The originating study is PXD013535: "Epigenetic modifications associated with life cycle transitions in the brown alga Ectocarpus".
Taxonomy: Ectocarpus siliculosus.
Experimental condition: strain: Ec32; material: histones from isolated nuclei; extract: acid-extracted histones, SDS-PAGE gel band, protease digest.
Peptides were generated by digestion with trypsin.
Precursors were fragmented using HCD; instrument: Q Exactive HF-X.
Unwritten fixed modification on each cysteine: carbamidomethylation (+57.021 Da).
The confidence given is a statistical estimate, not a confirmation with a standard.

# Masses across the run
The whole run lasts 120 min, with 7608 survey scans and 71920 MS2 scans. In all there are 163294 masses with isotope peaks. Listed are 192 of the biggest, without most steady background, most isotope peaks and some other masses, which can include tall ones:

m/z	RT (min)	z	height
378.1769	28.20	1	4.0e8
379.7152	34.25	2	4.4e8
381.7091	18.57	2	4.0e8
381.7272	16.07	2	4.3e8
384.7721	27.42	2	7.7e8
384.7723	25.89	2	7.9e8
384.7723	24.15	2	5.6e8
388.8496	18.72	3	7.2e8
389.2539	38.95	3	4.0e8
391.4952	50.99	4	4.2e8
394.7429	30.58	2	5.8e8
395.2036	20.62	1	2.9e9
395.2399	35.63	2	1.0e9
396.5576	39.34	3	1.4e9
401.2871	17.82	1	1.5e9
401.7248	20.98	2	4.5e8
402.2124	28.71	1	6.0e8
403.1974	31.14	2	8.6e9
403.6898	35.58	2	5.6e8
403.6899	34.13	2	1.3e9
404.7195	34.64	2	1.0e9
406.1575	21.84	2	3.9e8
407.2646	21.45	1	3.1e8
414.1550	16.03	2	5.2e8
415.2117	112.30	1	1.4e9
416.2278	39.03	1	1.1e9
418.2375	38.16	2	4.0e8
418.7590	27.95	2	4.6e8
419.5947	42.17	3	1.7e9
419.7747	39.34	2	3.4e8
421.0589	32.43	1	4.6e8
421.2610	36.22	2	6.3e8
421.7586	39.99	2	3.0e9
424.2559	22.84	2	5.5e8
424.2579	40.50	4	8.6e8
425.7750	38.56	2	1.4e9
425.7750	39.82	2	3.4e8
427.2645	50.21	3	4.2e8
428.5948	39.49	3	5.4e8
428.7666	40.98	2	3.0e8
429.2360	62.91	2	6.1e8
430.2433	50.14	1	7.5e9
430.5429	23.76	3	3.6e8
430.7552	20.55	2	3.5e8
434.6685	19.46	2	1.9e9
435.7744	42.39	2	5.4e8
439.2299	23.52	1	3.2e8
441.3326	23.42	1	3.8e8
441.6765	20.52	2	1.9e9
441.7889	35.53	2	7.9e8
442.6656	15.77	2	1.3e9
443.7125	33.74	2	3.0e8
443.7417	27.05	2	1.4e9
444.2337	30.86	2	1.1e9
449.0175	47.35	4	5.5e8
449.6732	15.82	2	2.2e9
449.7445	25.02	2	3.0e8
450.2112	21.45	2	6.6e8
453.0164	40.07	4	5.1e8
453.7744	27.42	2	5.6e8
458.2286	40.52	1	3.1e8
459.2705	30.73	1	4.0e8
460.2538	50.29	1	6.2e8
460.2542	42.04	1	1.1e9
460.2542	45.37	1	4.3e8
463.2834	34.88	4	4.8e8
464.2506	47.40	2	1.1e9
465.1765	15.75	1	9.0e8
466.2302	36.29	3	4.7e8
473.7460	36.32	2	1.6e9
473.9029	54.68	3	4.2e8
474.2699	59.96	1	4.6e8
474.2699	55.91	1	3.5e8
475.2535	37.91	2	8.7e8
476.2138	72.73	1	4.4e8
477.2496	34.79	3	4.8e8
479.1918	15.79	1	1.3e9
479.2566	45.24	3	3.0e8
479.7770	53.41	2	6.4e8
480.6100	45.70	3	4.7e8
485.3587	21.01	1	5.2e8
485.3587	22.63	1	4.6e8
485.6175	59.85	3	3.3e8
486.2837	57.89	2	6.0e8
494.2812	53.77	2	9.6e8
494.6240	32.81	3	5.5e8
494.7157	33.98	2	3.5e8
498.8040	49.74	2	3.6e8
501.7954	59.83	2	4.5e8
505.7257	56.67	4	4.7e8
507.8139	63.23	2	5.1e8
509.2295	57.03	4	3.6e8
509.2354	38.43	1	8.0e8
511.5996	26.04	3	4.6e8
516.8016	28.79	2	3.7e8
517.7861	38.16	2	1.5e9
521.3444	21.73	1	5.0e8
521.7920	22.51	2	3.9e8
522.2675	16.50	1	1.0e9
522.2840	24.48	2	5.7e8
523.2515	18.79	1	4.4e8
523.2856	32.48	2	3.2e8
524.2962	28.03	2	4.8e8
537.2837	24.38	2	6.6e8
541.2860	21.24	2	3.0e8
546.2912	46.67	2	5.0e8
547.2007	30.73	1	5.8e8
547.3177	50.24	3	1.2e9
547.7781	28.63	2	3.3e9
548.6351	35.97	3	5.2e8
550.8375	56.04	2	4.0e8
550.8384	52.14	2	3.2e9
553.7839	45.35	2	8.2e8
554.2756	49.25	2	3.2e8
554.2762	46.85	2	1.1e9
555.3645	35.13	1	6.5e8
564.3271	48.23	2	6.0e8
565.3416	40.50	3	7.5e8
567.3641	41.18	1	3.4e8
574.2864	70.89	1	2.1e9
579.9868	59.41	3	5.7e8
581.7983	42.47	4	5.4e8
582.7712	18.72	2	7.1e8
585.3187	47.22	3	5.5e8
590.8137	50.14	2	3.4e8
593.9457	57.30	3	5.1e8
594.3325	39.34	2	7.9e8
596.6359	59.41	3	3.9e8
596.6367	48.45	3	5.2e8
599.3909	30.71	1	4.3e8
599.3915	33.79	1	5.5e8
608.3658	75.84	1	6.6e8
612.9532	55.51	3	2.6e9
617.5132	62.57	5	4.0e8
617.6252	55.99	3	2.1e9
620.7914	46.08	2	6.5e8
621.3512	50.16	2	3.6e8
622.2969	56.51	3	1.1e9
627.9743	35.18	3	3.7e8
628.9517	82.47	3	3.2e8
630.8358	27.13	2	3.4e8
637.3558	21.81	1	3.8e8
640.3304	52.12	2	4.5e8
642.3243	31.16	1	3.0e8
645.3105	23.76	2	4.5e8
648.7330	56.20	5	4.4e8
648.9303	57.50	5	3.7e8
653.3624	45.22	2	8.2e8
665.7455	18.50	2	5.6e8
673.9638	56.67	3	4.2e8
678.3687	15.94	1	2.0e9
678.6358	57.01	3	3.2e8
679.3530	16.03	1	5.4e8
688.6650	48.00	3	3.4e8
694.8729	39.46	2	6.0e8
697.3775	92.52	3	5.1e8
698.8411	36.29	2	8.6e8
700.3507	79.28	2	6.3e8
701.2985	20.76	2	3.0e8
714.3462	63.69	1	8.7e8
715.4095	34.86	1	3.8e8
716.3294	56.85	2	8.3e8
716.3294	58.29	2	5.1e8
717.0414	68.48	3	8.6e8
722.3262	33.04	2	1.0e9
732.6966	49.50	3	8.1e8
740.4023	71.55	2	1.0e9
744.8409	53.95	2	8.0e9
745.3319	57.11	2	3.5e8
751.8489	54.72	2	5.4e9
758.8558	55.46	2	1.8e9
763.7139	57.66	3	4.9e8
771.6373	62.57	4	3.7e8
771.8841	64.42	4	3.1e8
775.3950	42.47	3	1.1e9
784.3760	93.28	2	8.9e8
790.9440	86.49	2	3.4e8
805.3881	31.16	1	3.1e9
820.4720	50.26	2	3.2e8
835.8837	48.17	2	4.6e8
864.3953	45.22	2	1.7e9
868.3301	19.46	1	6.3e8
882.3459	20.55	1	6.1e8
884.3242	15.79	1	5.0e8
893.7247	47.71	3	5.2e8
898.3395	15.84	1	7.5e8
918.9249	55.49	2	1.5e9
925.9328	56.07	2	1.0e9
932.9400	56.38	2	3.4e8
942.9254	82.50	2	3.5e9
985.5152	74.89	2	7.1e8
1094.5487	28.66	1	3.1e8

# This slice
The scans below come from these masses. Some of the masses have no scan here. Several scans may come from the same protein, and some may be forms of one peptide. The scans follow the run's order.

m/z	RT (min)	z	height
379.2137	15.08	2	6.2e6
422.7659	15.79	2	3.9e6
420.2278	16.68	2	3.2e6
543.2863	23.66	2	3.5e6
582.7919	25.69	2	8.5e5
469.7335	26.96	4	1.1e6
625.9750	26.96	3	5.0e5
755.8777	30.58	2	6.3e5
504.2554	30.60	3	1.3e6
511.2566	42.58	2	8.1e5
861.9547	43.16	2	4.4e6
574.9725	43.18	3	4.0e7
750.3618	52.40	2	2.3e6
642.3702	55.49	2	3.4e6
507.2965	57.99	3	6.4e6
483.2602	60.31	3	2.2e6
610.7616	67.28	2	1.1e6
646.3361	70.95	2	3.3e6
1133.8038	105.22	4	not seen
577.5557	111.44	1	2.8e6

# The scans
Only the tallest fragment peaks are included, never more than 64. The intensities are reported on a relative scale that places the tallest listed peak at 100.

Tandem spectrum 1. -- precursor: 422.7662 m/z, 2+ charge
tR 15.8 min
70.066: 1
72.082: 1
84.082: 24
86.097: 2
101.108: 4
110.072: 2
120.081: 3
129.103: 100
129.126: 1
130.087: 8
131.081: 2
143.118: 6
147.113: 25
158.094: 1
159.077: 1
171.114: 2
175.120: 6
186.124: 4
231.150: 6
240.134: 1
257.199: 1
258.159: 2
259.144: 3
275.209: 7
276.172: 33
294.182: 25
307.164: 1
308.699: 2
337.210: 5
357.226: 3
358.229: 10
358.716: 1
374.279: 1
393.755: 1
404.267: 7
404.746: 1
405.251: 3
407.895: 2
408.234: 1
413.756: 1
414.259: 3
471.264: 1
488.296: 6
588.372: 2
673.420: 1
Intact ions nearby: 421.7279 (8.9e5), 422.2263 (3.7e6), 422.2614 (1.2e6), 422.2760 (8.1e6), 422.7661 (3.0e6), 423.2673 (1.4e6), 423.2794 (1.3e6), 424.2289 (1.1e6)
Fragment ions:
y1: 147.113
y3: 374.279
y5: 588.372
y6(2+): 358.716
b4: 471.264
y1-H2O: 129.103
y1-NH3: 130.087
b2-NH3: 240.134
a1: 101.108
precursor-H2O(2+): 413.756
precursor-NH3(2+): 414.259
imm. V: 72.082
imm. K-NH3: 84.082
Peptide: KQVDKVK [medium]; or KQVDVKK [very low]
Two adjacent residues could be the other way round.
Source protein: Photosystem I P700 chlorophyll a apoprotein A1 (psaA, D1J7A3), if the peptide is right

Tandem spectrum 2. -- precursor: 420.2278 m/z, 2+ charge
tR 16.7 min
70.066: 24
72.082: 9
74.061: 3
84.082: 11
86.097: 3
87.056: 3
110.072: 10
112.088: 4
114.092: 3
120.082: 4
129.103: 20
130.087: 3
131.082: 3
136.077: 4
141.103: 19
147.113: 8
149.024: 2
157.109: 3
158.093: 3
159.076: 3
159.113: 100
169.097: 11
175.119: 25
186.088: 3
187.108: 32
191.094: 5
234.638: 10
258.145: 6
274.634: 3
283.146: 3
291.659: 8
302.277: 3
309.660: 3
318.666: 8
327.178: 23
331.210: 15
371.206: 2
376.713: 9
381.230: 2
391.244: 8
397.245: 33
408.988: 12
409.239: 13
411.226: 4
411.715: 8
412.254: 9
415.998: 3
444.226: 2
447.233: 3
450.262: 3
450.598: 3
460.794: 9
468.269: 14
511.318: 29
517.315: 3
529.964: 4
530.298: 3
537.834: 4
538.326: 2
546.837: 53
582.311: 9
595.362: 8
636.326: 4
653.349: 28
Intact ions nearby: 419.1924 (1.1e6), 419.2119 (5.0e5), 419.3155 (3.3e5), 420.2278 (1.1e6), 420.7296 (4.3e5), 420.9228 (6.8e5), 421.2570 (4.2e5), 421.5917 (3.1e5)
Fragment ions:
y1: 175.119
y3: 331.210
y4: 468.269
y4(2+): 234.638
y5: 582.311
y5(2+): 291.659
y6: 653.349
y6(2+): 327.178
y7(2+): 376.713
b2: 187.108
b3: 258.145
y1-H2O: 157.109
y1-NH3: 158.093
y4-H2O: 450.262
y5-NH3(2+): 283.146
y6-NH3: 636.326
y6-NH3(2+): 318.666
b2-H2O: 169.097
b6-H2O(2+): 274.634
a2: 159.113
precursor-H2O(2+): 411.226
precursor-NH3(2+): 411.715
int AN: 186.088
imm. V: 72.082
imm. N: 87.056
imm. H: 110.072
imm. R-NH3: 112.088
Peptide: SVANHGVR [high]
Source protein: Ribosomal protein S6 (Esi_0037_0008, D8LLJ6)

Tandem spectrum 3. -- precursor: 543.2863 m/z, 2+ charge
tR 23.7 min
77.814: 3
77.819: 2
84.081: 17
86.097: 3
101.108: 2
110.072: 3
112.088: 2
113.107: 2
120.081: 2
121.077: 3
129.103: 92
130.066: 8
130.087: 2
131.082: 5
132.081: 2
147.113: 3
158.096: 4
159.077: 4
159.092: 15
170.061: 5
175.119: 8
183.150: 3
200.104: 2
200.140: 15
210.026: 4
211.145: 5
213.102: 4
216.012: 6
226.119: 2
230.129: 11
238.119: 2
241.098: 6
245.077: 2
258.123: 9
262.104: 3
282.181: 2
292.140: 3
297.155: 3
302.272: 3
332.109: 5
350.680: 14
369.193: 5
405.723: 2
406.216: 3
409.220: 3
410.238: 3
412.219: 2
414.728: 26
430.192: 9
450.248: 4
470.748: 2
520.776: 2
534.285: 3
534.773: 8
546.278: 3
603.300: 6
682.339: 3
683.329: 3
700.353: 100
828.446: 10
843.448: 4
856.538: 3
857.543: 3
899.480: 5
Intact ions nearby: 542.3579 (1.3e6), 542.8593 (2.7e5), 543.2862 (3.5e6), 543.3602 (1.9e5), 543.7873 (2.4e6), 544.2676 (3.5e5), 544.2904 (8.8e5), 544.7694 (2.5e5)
Fragment ions:
y1: 175.119
y3: 409.220
y4: 546.278
y5: 603.300
y6: 700.353
y6(2+): 350.680
y7: 828.446
y7(2+): 414.728
y8: 899.480
y8(2+): 450.248
b2: 258.123
y6-H2O: 682.339
y6-NH3: 683.329
y7-H2O(2+): 405.723
y7-NH3(2+): 406.216
b3-NH3: 369.193
a2: 230.129
precursor-H2O(2+): 534.285
precursor-NH3(2+): 534.773
int AK: 200.140
int PGH: 292.140
imm. K-NH3: 84.081
imm. K: 101.108
imm. H: 110.072
imm. R-NH3: 112.088
imm. F: 120.081
imm. W: 159.092
Peptide: WAKPGHFSR [high]
Source protein: Photosystem I P700 chlorophyll a apoprotein A1 (psaA, D1J7A3)

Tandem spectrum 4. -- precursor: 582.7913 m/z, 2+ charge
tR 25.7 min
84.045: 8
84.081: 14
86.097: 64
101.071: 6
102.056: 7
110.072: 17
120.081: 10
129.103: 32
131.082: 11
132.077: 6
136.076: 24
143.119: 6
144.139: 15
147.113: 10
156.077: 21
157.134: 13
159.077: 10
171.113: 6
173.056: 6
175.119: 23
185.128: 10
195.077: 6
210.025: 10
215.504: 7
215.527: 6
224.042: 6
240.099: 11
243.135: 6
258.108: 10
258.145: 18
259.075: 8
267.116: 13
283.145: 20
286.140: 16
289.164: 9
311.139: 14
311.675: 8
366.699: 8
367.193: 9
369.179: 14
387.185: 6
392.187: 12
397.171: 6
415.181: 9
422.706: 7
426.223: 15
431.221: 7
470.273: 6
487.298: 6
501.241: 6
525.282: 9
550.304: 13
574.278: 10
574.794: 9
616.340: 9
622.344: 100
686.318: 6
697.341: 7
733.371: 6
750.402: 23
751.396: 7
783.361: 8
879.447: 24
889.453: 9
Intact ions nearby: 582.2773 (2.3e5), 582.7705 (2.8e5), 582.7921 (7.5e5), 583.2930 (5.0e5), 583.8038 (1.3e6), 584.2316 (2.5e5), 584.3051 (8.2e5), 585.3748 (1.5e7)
Fragment ions:
y1: 175.119
y2: 289.164
y3: 426.223
y5: 622.344
y5(2+): 311.675
y6: 750.402
y7: 879.447
b2: 173.056
b3: 286.140
b4: 415.181
y6-NH3: 733.371
y6-NH3(2+): 367.193
y7-H2O(2+): 431.221
b4-H2O: 397.171
a3: 258.145
a4: 387.185
precursor-NH3(2+): 574.278
int GI-CO: 143.119
int GI: 171.113
int EQ-H2O: 240.099
int IE: 243.135
int EQ: 258.108
imm. E-H2O: 84.045
imm. L/I: 86.097
imm. Q: 101.071
imm. E: 102.056
imm. H: 110.072
Peptide: N(+0.98)GIEQPVHNR [high]
Source protein: Ribosomal protein S6 (Esi_0037_0008, D8LLJ6)

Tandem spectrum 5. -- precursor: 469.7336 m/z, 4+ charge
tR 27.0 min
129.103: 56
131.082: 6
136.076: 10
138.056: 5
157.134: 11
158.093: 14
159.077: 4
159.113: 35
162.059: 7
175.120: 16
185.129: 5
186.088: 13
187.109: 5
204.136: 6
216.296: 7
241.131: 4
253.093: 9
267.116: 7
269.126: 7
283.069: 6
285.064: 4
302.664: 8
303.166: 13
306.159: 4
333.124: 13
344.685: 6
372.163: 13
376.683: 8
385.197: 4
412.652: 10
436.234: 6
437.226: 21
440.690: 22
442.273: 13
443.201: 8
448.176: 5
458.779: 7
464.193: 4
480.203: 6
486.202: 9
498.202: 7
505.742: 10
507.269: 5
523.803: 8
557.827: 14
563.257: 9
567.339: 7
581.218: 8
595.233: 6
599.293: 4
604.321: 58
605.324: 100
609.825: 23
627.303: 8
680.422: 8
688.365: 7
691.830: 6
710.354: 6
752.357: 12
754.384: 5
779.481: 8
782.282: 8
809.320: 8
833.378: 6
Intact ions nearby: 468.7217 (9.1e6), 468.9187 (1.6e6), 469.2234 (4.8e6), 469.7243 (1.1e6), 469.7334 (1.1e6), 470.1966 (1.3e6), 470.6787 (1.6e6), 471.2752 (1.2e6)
Fragment ions:
y1: 175.120
y8(2+): 505.742
y9(2+): 563.257
y10(2+): 627.303
y11(2+): 691.830
b2: 253.093
y1-NH3: 158.093
Peptide: HDIKEKDDRWFSSGR [fairly high]
Source protein: Ribosomal protein S6 (Esi_0037_0008, D8LLJ6)
Likely interfering peptide: NAM(+15.99)PAFGGR/2 at m/z 468.72, with b2 186.088, b3 333.124, y4 436.234, y5 507.269, y6 604.321

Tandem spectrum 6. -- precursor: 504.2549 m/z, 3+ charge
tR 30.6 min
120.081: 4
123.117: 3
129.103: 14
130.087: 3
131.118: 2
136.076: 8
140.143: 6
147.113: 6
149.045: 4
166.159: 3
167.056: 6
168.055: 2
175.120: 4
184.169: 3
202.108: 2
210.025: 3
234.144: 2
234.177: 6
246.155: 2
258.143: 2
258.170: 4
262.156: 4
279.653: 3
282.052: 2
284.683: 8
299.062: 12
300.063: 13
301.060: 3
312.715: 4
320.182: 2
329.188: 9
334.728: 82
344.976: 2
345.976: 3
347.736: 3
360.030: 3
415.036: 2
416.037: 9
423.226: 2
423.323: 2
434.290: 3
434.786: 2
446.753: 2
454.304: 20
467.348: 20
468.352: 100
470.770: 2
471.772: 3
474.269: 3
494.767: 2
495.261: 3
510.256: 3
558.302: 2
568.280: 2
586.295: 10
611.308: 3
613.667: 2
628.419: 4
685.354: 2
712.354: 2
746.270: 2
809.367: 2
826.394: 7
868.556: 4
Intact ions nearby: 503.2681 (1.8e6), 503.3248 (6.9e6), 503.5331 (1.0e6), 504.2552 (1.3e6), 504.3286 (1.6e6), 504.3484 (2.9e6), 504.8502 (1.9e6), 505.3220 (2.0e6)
Fragment ions:
y1: 147.113
y3: 423.226
y4: 510.256
y5: 611.308
y6: 712.354
y7: 826.394
b5: 586.295
y1-H2O: 129.103
y1-NH3: 130.087
y2-H2O: 258.143
y7-NH3: 809.367
b5-H2O: 568.280
a5: 558.302
imm. F: 120.081
Peptide: VDRNTVNTTSFEK [fairly high]
Source protein: Photosystem I P700 chlorophyll a apoprotein A1 (psaA, D1J7A3)

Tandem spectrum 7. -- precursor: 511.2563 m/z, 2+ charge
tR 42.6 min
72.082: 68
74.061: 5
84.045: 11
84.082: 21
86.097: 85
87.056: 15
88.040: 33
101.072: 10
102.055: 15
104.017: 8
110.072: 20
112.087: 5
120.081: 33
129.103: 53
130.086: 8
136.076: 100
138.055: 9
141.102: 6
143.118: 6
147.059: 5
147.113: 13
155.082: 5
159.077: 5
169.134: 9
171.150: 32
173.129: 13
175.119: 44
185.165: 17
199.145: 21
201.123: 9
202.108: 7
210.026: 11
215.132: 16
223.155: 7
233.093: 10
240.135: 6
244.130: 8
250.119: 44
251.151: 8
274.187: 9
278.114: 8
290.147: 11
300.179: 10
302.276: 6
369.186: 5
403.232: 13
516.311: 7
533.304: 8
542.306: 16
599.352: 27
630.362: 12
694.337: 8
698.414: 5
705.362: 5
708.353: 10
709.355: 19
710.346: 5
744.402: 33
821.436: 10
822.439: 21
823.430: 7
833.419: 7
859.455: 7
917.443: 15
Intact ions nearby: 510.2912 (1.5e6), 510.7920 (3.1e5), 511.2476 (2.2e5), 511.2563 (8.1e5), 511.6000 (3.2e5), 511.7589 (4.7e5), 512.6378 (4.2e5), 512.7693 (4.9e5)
Fragment ions:
y1: 175.119
y2: 290.147
y3: 403.232
y4: 516.311
y5: 630.362
y6: 744.402
b2: 278.114
a1: 87.056
a2: 250.119
imm. L/I: 86.097
imm. D: 88.040
imm. R-NH3: 112.087
imm. Y: 136.076
Peptide: NYNNLLDR [high]
Source protein: Photosystem I P700 chlorophyll a apoprotein A1 (psaA, D1J7A3)

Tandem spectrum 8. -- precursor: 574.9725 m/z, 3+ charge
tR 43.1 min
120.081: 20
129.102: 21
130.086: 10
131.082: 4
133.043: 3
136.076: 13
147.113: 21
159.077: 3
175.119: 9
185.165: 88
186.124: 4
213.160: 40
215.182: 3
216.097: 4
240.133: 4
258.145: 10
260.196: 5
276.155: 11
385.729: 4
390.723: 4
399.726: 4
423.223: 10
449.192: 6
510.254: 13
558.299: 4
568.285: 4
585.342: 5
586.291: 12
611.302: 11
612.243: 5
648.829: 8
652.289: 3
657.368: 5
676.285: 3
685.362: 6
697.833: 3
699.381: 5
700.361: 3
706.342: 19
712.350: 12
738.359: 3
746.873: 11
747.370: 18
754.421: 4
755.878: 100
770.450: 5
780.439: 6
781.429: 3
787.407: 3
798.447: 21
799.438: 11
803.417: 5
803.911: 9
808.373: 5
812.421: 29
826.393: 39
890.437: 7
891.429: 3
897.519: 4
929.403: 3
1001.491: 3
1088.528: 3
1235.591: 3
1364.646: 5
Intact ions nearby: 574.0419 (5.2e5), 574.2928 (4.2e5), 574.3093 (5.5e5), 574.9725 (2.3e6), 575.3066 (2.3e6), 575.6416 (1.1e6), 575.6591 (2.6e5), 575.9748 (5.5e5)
Compared with scan 6, this peptide measures about 212.15 Da heavier. Recurring here: that scan's y1, y3, y4, y5, y6 and y7. Moved by the same mass: that scan's b5 to 798.447 (b7 here).
Fragment ions:
y1: 147.113
y2: 276.155
y3: 423.223
y4: 510.254
y5: 611.302
y6: 712.350
y7: 826.393
y11(2+): 648.829
y12(2+): 706.342
y13(2+): 755.878
y14(2+): 812.421
b2: 213.160
b7: 798.447
b7(2+): 399.726
b8: 897.519
y1-H2O: 129.102
y1-NH3: 130.086
y2-H2O: 258.145
y12-NH3(2+): 697.833
y13-H2O(2+): 746.873
y13-NH3(2+): 747.370
y14-H2O(2+): 803.417
y14-NH3(2+): 803.911
b7-H2O: 780.439
b7-H2O(2+): 390.723
a2: 185.165
a7: 770.450
int NT: 216.097
imm. F: 120.081
Peptide: VLVDRNTVNTTSFEK [high]
Source protein: Photosystem I P700 chlorophyll a apoprotein A1 (psaA, D1J7A3)

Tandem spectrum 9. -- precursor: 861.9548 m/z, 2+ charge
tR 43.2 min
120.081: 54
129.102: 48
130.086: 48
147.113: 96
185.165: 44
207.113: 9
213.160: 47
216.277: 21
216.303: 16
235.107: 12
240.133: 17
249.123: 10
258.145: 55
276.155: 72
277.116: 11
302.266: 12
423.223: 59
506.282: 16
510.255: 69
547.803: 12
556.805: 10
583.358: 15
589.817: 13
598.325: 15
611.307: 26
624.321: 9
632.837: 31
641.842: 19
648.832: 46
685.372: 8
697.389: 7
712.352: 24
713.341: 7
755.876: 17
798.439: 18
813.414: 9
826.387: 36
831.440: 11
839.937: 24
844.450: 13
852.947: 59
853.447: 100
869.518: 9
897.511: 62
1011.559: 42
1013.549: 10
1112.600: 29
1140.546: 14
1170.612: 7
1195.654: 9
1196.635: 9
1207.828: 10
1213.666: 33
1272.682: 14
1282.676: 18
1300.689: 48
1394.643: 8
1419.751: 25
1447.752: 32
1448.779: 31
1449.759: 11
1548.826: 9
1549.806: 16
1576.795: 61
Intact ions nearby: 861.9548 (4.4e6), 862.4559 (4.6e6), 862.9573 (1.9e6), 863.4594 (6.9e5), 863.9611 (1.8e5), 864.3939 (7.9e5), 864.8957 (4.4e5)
The same neutral mass as scan 8, at another charge and at about the same time. Recurring here: scan 8's y2, y3, y4, y5, y6, y7, y11(2+) and y13(2+).
Fragment ions:
y1: 147.113
y2: 276.155
y3: 423.223
y4: 510.255
y5: 611.307
y6: 712.352
y7: 826.387
y10: 1140.546
y11(2+): 648.832
y13(2+): 755.876
b2: 213.160
b5: 583.358
b6: 697.389
b7: 798.439
b8: 897.511
b9: 1011.559
b9(2+): 506.282
b10: 1112.600
b10(2+): 556.805
b11: 1213.666
b12: 1300.689
b13: 1447.752
b14: 1576.795
y1-H2O: 129.102
y1-NH3: 130.086
y2-H2O: 258.145
y12-NH3: 1394.643
b10-H2O(2+): 547.803
b11-H2O: 1195.654
b11-NH3: 1196.635
b11-H2O(2+): 598.325
b12-H2O: 1282.676
b12-H2O(2+): 641.842
a2: 185.165
a8: 869.518
a12: 1272.682
a13: 1419.751
precursor-H2O(2+): 852.947
precursor-NH3(2+): 853.447
int SF-CO: 207.113
int SF: 235.107
int FE-CO: 249.123
int FE: 277.116
imm. F: 120.081
Peptide: VLVDRNTVNTTSFEK [high]
Source protein: Photosystem I P700 chlorophyll a apoprotein A1 (psaA, D1J7A3)

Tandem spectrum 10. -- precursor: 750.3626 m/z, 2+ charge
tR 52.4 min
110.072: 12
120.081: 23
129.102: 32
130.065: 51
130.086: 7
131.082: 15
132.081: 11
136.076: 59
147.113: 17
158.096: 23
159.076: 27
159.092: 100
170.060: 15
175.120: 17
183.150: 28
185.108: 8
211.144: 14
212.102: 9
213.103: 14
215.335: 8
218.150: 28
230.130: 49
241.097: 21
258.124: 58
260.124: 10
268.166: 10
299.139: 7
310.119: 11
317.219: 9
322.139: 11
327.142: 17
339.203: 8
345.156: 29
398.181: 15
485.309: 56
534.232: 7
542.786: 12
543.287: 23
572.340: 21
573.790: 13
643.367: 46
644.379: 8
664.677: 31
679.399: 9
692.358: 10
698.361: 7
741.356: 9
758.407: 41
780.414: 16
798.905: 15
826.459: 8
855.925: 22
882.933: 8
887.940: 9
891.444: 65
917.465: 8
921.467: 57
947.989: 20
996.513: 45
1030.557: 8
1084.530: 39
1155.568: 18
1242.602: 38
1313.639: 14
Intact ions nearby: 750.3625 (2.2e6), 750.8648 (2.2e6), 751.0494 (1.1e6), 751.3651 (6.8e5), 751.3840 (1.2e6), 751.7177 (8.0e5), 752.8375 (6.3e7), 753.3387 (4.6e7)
Fragment ions:
y1: 147.113
y2: 218.150
y3: 317.219
y5: 485.309
y6: 572.340
y8: 758.407
y9: 921.467
y10: 1084.530
y11: 1155.568
y12: 1242.602
y13: 1313.639
b2: 258.124
b3: 345.156
y1-H2O: 129.102
y1-NH3: 130.086
b3-H2O: 327.142
b4-H2O: 398.181
a2: 230.130
precursor-H2O(2+): 741.356
int AS-CO: 131.082
int AS: 159.076
int PAV: 268.166
int SAY: 322.139
int PAVA: 339.203
imm. Y: 136.076
imm. W: 159.092
Peptide: WASAYYDASPAVAK [high]
Source protein: Ribosomal protein S6 (Esi_0037_0008, D8LLJ6)

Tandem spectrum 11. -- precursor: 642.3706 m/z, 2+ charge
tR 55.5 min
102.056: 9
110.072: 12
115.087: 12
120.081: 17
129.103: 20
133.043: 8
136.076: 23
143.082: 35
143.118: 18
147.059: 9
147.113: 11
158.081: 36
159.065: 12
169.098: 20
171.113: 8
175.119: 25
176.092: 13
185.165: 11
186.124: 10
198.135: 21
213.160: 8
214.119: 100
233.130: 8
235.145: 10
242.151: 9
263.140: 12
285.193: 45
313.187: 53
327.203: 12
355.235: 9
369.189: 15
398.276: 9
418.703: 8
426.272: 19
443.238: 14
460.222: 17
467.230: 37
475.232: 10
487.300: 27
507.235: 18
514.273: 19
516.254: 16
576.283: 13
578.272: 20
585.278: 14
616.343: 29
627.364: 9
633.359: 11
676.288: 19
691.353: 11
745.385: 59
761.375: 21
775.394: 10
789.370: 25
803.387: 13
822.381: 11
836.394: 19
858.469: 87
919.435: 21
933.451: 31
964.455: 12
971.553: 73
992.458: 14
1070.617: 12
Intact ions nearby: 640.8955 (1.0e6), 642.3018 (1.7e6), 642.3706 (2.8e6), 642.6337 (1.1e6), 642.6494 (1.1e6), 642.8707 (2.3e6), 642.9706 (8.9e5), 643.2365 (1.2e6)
Fragment ions:
y1: 175.119
y5: 487.300
y6: 616.343
y7: 745.385
y8: 858.469
y9: 971.553
y10: 1070.617
b2: 143.082
b3: 214.119
b4: 313.187
b5: 426.272
a2: 115.087
a3: 186.124
a4: 285.193
a5: 398.276
precursor-H2O(2+): 633.359
int AV-CO: 143.118
int AV: 171.113
int VI-CO: 185.165
int VI: 213.160
int AAV: 242.151
int AAVI: 355.235
imm. E: 102.056
Peptide: AAAVILEEGGVVR [high]
Source protein: Ribosomal protein S6 (Esi_0037_0008, D8LLJ6)

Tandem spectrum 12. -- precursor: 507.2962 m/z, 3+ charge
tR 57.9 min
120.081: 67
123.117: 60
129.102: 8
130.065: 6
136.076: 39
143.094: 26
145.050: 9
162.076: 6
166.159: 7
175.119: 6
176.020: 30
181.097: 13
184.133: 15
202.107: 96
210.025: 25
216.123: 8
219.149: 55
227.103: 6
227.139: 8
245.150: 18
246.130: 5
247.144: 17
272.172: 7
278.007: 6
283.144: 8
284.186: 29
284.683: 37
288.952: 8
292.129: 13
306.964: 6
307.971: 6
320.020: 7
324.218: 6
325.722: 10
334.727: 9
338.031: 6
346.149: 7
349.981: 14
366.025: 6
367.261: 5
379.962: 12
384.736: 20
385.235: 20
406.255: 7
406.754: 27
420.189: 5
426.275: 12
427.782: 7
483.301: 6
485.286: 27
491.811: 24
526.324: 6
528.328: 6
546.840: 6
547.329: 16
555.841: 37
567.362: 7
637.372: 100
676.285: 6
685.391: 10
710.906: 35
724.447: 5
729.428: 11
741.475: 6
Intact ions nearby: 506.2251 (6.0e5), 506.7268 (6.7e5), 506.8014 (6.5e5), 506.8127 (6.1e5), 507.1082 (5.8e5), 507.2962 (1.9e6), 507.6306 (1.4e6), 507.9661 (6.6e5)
Fragment ions:
y1: 175.119
y2: 272.172
y6: 741.475
y7(2+): 427.782
y8(2+): 491.811
y9(2+): 555.841
y10(2+): 637.372
y11(2+): 710.906
b2: 247.144
y6-NH3: 724.447
y8-NH3(2+): 483.301
y9-H2O(2+): 546.840
y9-NH3(2+): 547.329
a2: 219.149
int YQQ: 420.189
imm. F: 120.081
imm. Y: 136.076
Peptide: VFYQQIVTLRPR [high]
Source protein: Ribosomal protein S6 (Esi_0037_0008, D8LLJ6)

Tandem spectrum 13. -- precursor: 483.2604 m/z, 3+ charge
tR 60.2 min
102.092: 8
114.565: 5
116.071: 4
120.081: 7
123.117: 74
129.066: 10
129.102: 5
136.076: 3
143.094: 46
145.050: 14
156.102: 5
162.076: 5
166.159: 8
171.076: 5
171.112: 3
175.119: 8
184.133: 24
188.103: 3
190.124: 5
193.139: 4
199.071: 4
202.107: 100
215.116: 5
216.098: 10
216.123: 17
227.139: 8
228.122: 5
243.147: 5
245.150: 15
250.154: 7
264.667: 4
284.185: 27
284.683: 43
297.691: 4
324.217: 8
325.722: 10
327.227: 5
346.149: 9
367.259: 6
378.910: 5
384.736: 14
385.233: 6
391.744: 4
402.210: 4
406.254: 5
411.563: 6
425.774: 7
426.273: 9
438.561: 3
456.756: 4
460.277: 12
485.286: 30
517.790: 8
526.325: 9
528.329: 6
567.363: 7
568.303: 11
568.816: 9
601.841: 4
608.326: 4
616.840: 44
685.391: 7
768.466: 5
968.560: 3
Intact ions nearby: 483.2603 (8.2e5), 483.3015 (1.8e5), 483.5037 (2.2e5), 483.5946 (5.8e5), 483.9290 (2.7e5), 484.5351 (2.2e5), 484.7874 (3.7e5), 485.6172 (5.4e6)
Fragment ions:
y1: 175.119
y7(2+): 460.277
y8(2+): 517.790
y10(2+): 616.840
y10(3+): 411.563
b2: 216.098
y10-NH3(2+): 608.326
b2-NH3: 199.071
a2: 188.103
imm. F: 120.081
Peptide: TNPTDLTNIFRR [fairly high]
Source protein: Ribosomal protein S6 (Esi_0037_0008, D8LLJ6)

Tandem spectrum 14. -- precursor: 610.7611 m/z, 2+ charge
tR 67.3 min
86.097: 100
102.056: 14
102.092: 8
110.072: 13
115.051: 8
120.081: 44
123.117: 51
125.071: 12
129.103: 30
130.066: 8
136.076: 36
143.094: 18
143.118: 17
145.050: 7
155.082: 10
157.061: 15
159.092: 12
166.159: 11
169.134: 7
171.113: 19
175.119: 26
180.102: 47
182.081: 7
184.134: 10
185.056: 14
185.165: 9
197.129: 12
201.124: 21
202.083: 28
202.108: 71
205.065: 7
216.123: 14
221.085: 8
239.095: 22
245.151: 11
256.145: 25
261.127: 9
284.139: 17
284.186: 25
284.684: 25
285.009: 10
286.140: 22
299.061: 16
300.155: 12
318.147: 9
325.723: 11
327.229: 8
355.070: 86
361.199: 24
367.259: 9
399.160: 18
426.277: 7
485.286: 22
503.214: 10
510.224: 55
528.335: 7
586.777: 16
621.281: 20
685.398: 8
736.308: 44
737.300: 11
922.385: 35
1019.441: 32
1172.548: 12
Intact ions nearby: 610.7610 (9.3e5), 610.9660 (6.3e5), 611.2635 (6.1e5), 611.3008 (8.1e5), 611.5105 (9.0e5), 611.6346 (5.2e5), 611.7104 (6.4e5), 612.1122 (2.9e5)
Fragment ions:
y1: 175.119
y2: 361.199
y4: 621.281
y5: 736.308
y6: 922.385
y7: 1019.441
y7(2+): 510.224
b2: 202.083
b2-NH3: 185.056
imm. E: 102.056
imm. W: 159.092
Peptide: SNPWDMEWR [high]
Source protein: Ribosomal protein S6 (Esi_0037_0008, D8LLJ6)

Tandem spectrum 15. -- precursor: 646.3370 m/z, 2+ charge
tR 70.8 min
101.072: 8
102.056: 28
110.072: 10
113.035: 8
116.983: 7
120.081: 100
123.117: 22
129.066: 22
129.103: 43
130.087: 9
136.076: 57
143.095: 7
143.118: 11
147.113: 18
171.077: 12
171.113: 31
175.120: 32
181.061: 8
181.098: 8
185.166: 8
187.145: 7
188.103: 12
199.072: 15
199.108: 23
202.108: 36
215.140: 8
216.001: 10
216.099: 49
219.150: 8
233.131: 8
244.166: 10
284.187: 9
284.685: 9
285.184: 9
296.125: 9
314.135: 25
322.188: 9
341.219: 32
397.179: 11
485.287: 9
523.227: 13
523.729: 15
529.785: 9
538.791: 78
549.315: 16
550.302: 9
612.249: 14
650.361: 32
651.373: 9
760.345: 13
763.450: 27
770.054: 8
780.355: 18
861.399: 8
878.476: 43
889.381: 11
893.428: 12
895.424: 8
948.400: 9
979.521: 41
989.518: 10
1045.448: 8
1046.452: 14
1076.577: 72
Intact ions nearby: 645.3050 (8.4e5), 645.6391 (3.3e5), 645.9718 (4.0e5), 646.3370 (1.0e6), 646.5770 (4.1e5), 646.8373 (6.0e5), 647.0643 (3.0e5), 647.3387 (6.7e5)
Against scan 13, the neutral mass is about 156.10 Da lighter. Shared peaks include that scan's b2 and y1. Moved by the same mass, divided by the ion's charge: scan 13's y10(2+) to 538.791 (y9(2+) here).
Fragment ions:
y1: 175.120
y2: 322.188
y4: 549.315
y5: 650.361
y6: 763.450
y7: 878.476
y8: 979.521
y9: 1076.577
y9(2+): 538.791
b2: 216.099
y9-H2O(2+): 529.785
b2-NH3: 199.072
b3-NH3: 296.125
a2: 188.103
int PT-CO: 171.113
int PT-H2O: 181.098
int LT-CO: 187.145
int PT: 199.108
int LT: 215.140
int PTD: 314.135
imm. F: 120.081
Peptide: TNPTDLTNIFR [high]
Source protein: Ribosomal protein S6 (Esi_0037_0008, D8LLJ6)

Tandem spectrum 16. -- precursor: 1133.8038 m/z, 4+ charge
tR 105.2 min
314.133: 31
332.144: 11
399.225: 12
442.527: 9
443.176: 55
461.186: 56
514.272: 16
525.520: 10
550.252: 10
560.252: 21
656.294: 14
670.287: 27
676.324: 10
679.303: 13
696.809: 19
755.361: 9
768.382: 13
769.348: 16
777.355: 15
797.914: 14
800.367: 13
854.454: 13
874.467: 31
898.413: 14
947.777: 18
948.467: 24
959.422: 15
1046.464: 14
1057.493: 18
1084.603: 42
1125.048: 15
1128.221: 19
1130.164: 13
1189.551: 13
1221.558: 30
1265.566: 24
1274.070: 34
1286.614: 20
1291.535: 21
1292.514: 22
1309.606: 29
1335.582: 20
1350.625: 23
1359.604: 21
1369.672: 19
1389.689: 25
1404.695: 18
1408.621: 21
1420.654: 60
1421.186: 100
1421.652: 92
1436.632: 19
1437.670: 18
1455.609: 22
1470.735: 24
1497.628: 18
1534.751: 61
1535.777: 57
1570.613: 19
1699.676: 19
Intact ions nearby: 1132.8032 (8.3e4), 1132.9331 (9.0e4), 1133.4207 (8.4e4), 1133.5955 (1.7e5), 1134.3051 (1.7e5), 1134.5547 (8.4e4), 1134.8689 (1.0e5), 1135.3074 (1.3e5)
Fragment ions: no ion series assigned
Peptide: unidentified

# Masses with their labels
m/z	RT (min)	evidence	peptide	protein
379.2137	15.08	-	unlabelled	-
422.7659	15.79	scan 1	KQVDKVK (uncertain)	psaA, if the peptide is right
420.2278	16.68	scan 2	SVANHGVR	Ribosomal protein S6 (D8LLJ6)
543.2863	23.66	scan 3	WAKPGHFSR	psaA
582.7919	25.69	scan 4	N(+0.98)GIEQPVHNR	Ribosomal protein S6 (D8LLJ6)
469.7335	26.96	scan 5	HDIKEKDDRWFSSGR	Ribosomal protein S6 (D8LLJ6)
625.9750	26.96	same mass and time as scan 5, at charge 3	HDIKEKDDRWFSSGR	Ribosomal protein S6 (D8LLJ6)
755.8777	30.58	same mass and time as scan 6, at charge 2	VDRNTVNTTSFEK	psaA
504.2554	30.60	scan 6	VDRNTVNTTSFEK	psaA
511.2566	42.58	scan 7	NYNNLLDR	psaA
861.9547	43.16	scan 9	VLVDRNTVNTTSFEK	psaA
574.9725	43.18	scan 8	VLVDRNTVNTTSFEK	psaA
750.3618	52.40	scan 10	WASAYYDASPAVAK	Ribosomal protein S6 (D8LLJ6)
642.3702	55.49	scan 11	AAAVILEEGGVVR	Ribosomal protein S6 (D8LLJ6)
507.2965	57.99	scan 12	VFYQQIVTLRPR	Ribosomal protein S6 (D8LLJ6)
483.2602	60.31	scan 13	TNPTDLTNIFRR	Ribosomal protein S6 (D8LLJ6)
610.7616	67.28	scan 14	SNPWDMEWR	Ribosomal protein S6 (D8LLJ6)
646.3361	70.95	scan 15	TNPTDLTNIFR	Ribosomal protein S6 (D8LLJ6)
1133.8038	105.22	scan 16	unlabelled	-
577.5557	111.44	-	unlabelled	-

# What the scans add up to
- Scans 2, 4, 5, 10, 11, 12, 13, 14 and 15: 9 peptides of Ribosomal protein S6 (Esi_0037_0008, D8LLJ6). These scans cover residues 2-46, 56-84, 118-126 and 129-138 of its 147 residues.
- Scans 3, 6, 7, 8 and 9: 4 peptides of Photosystem I P700 chlorophyll a apoprotein A1 (psaA, D1J7A3). These scans cover residues 12-35 and 420-427 of its 750 residues. Scan 1 may belong here too.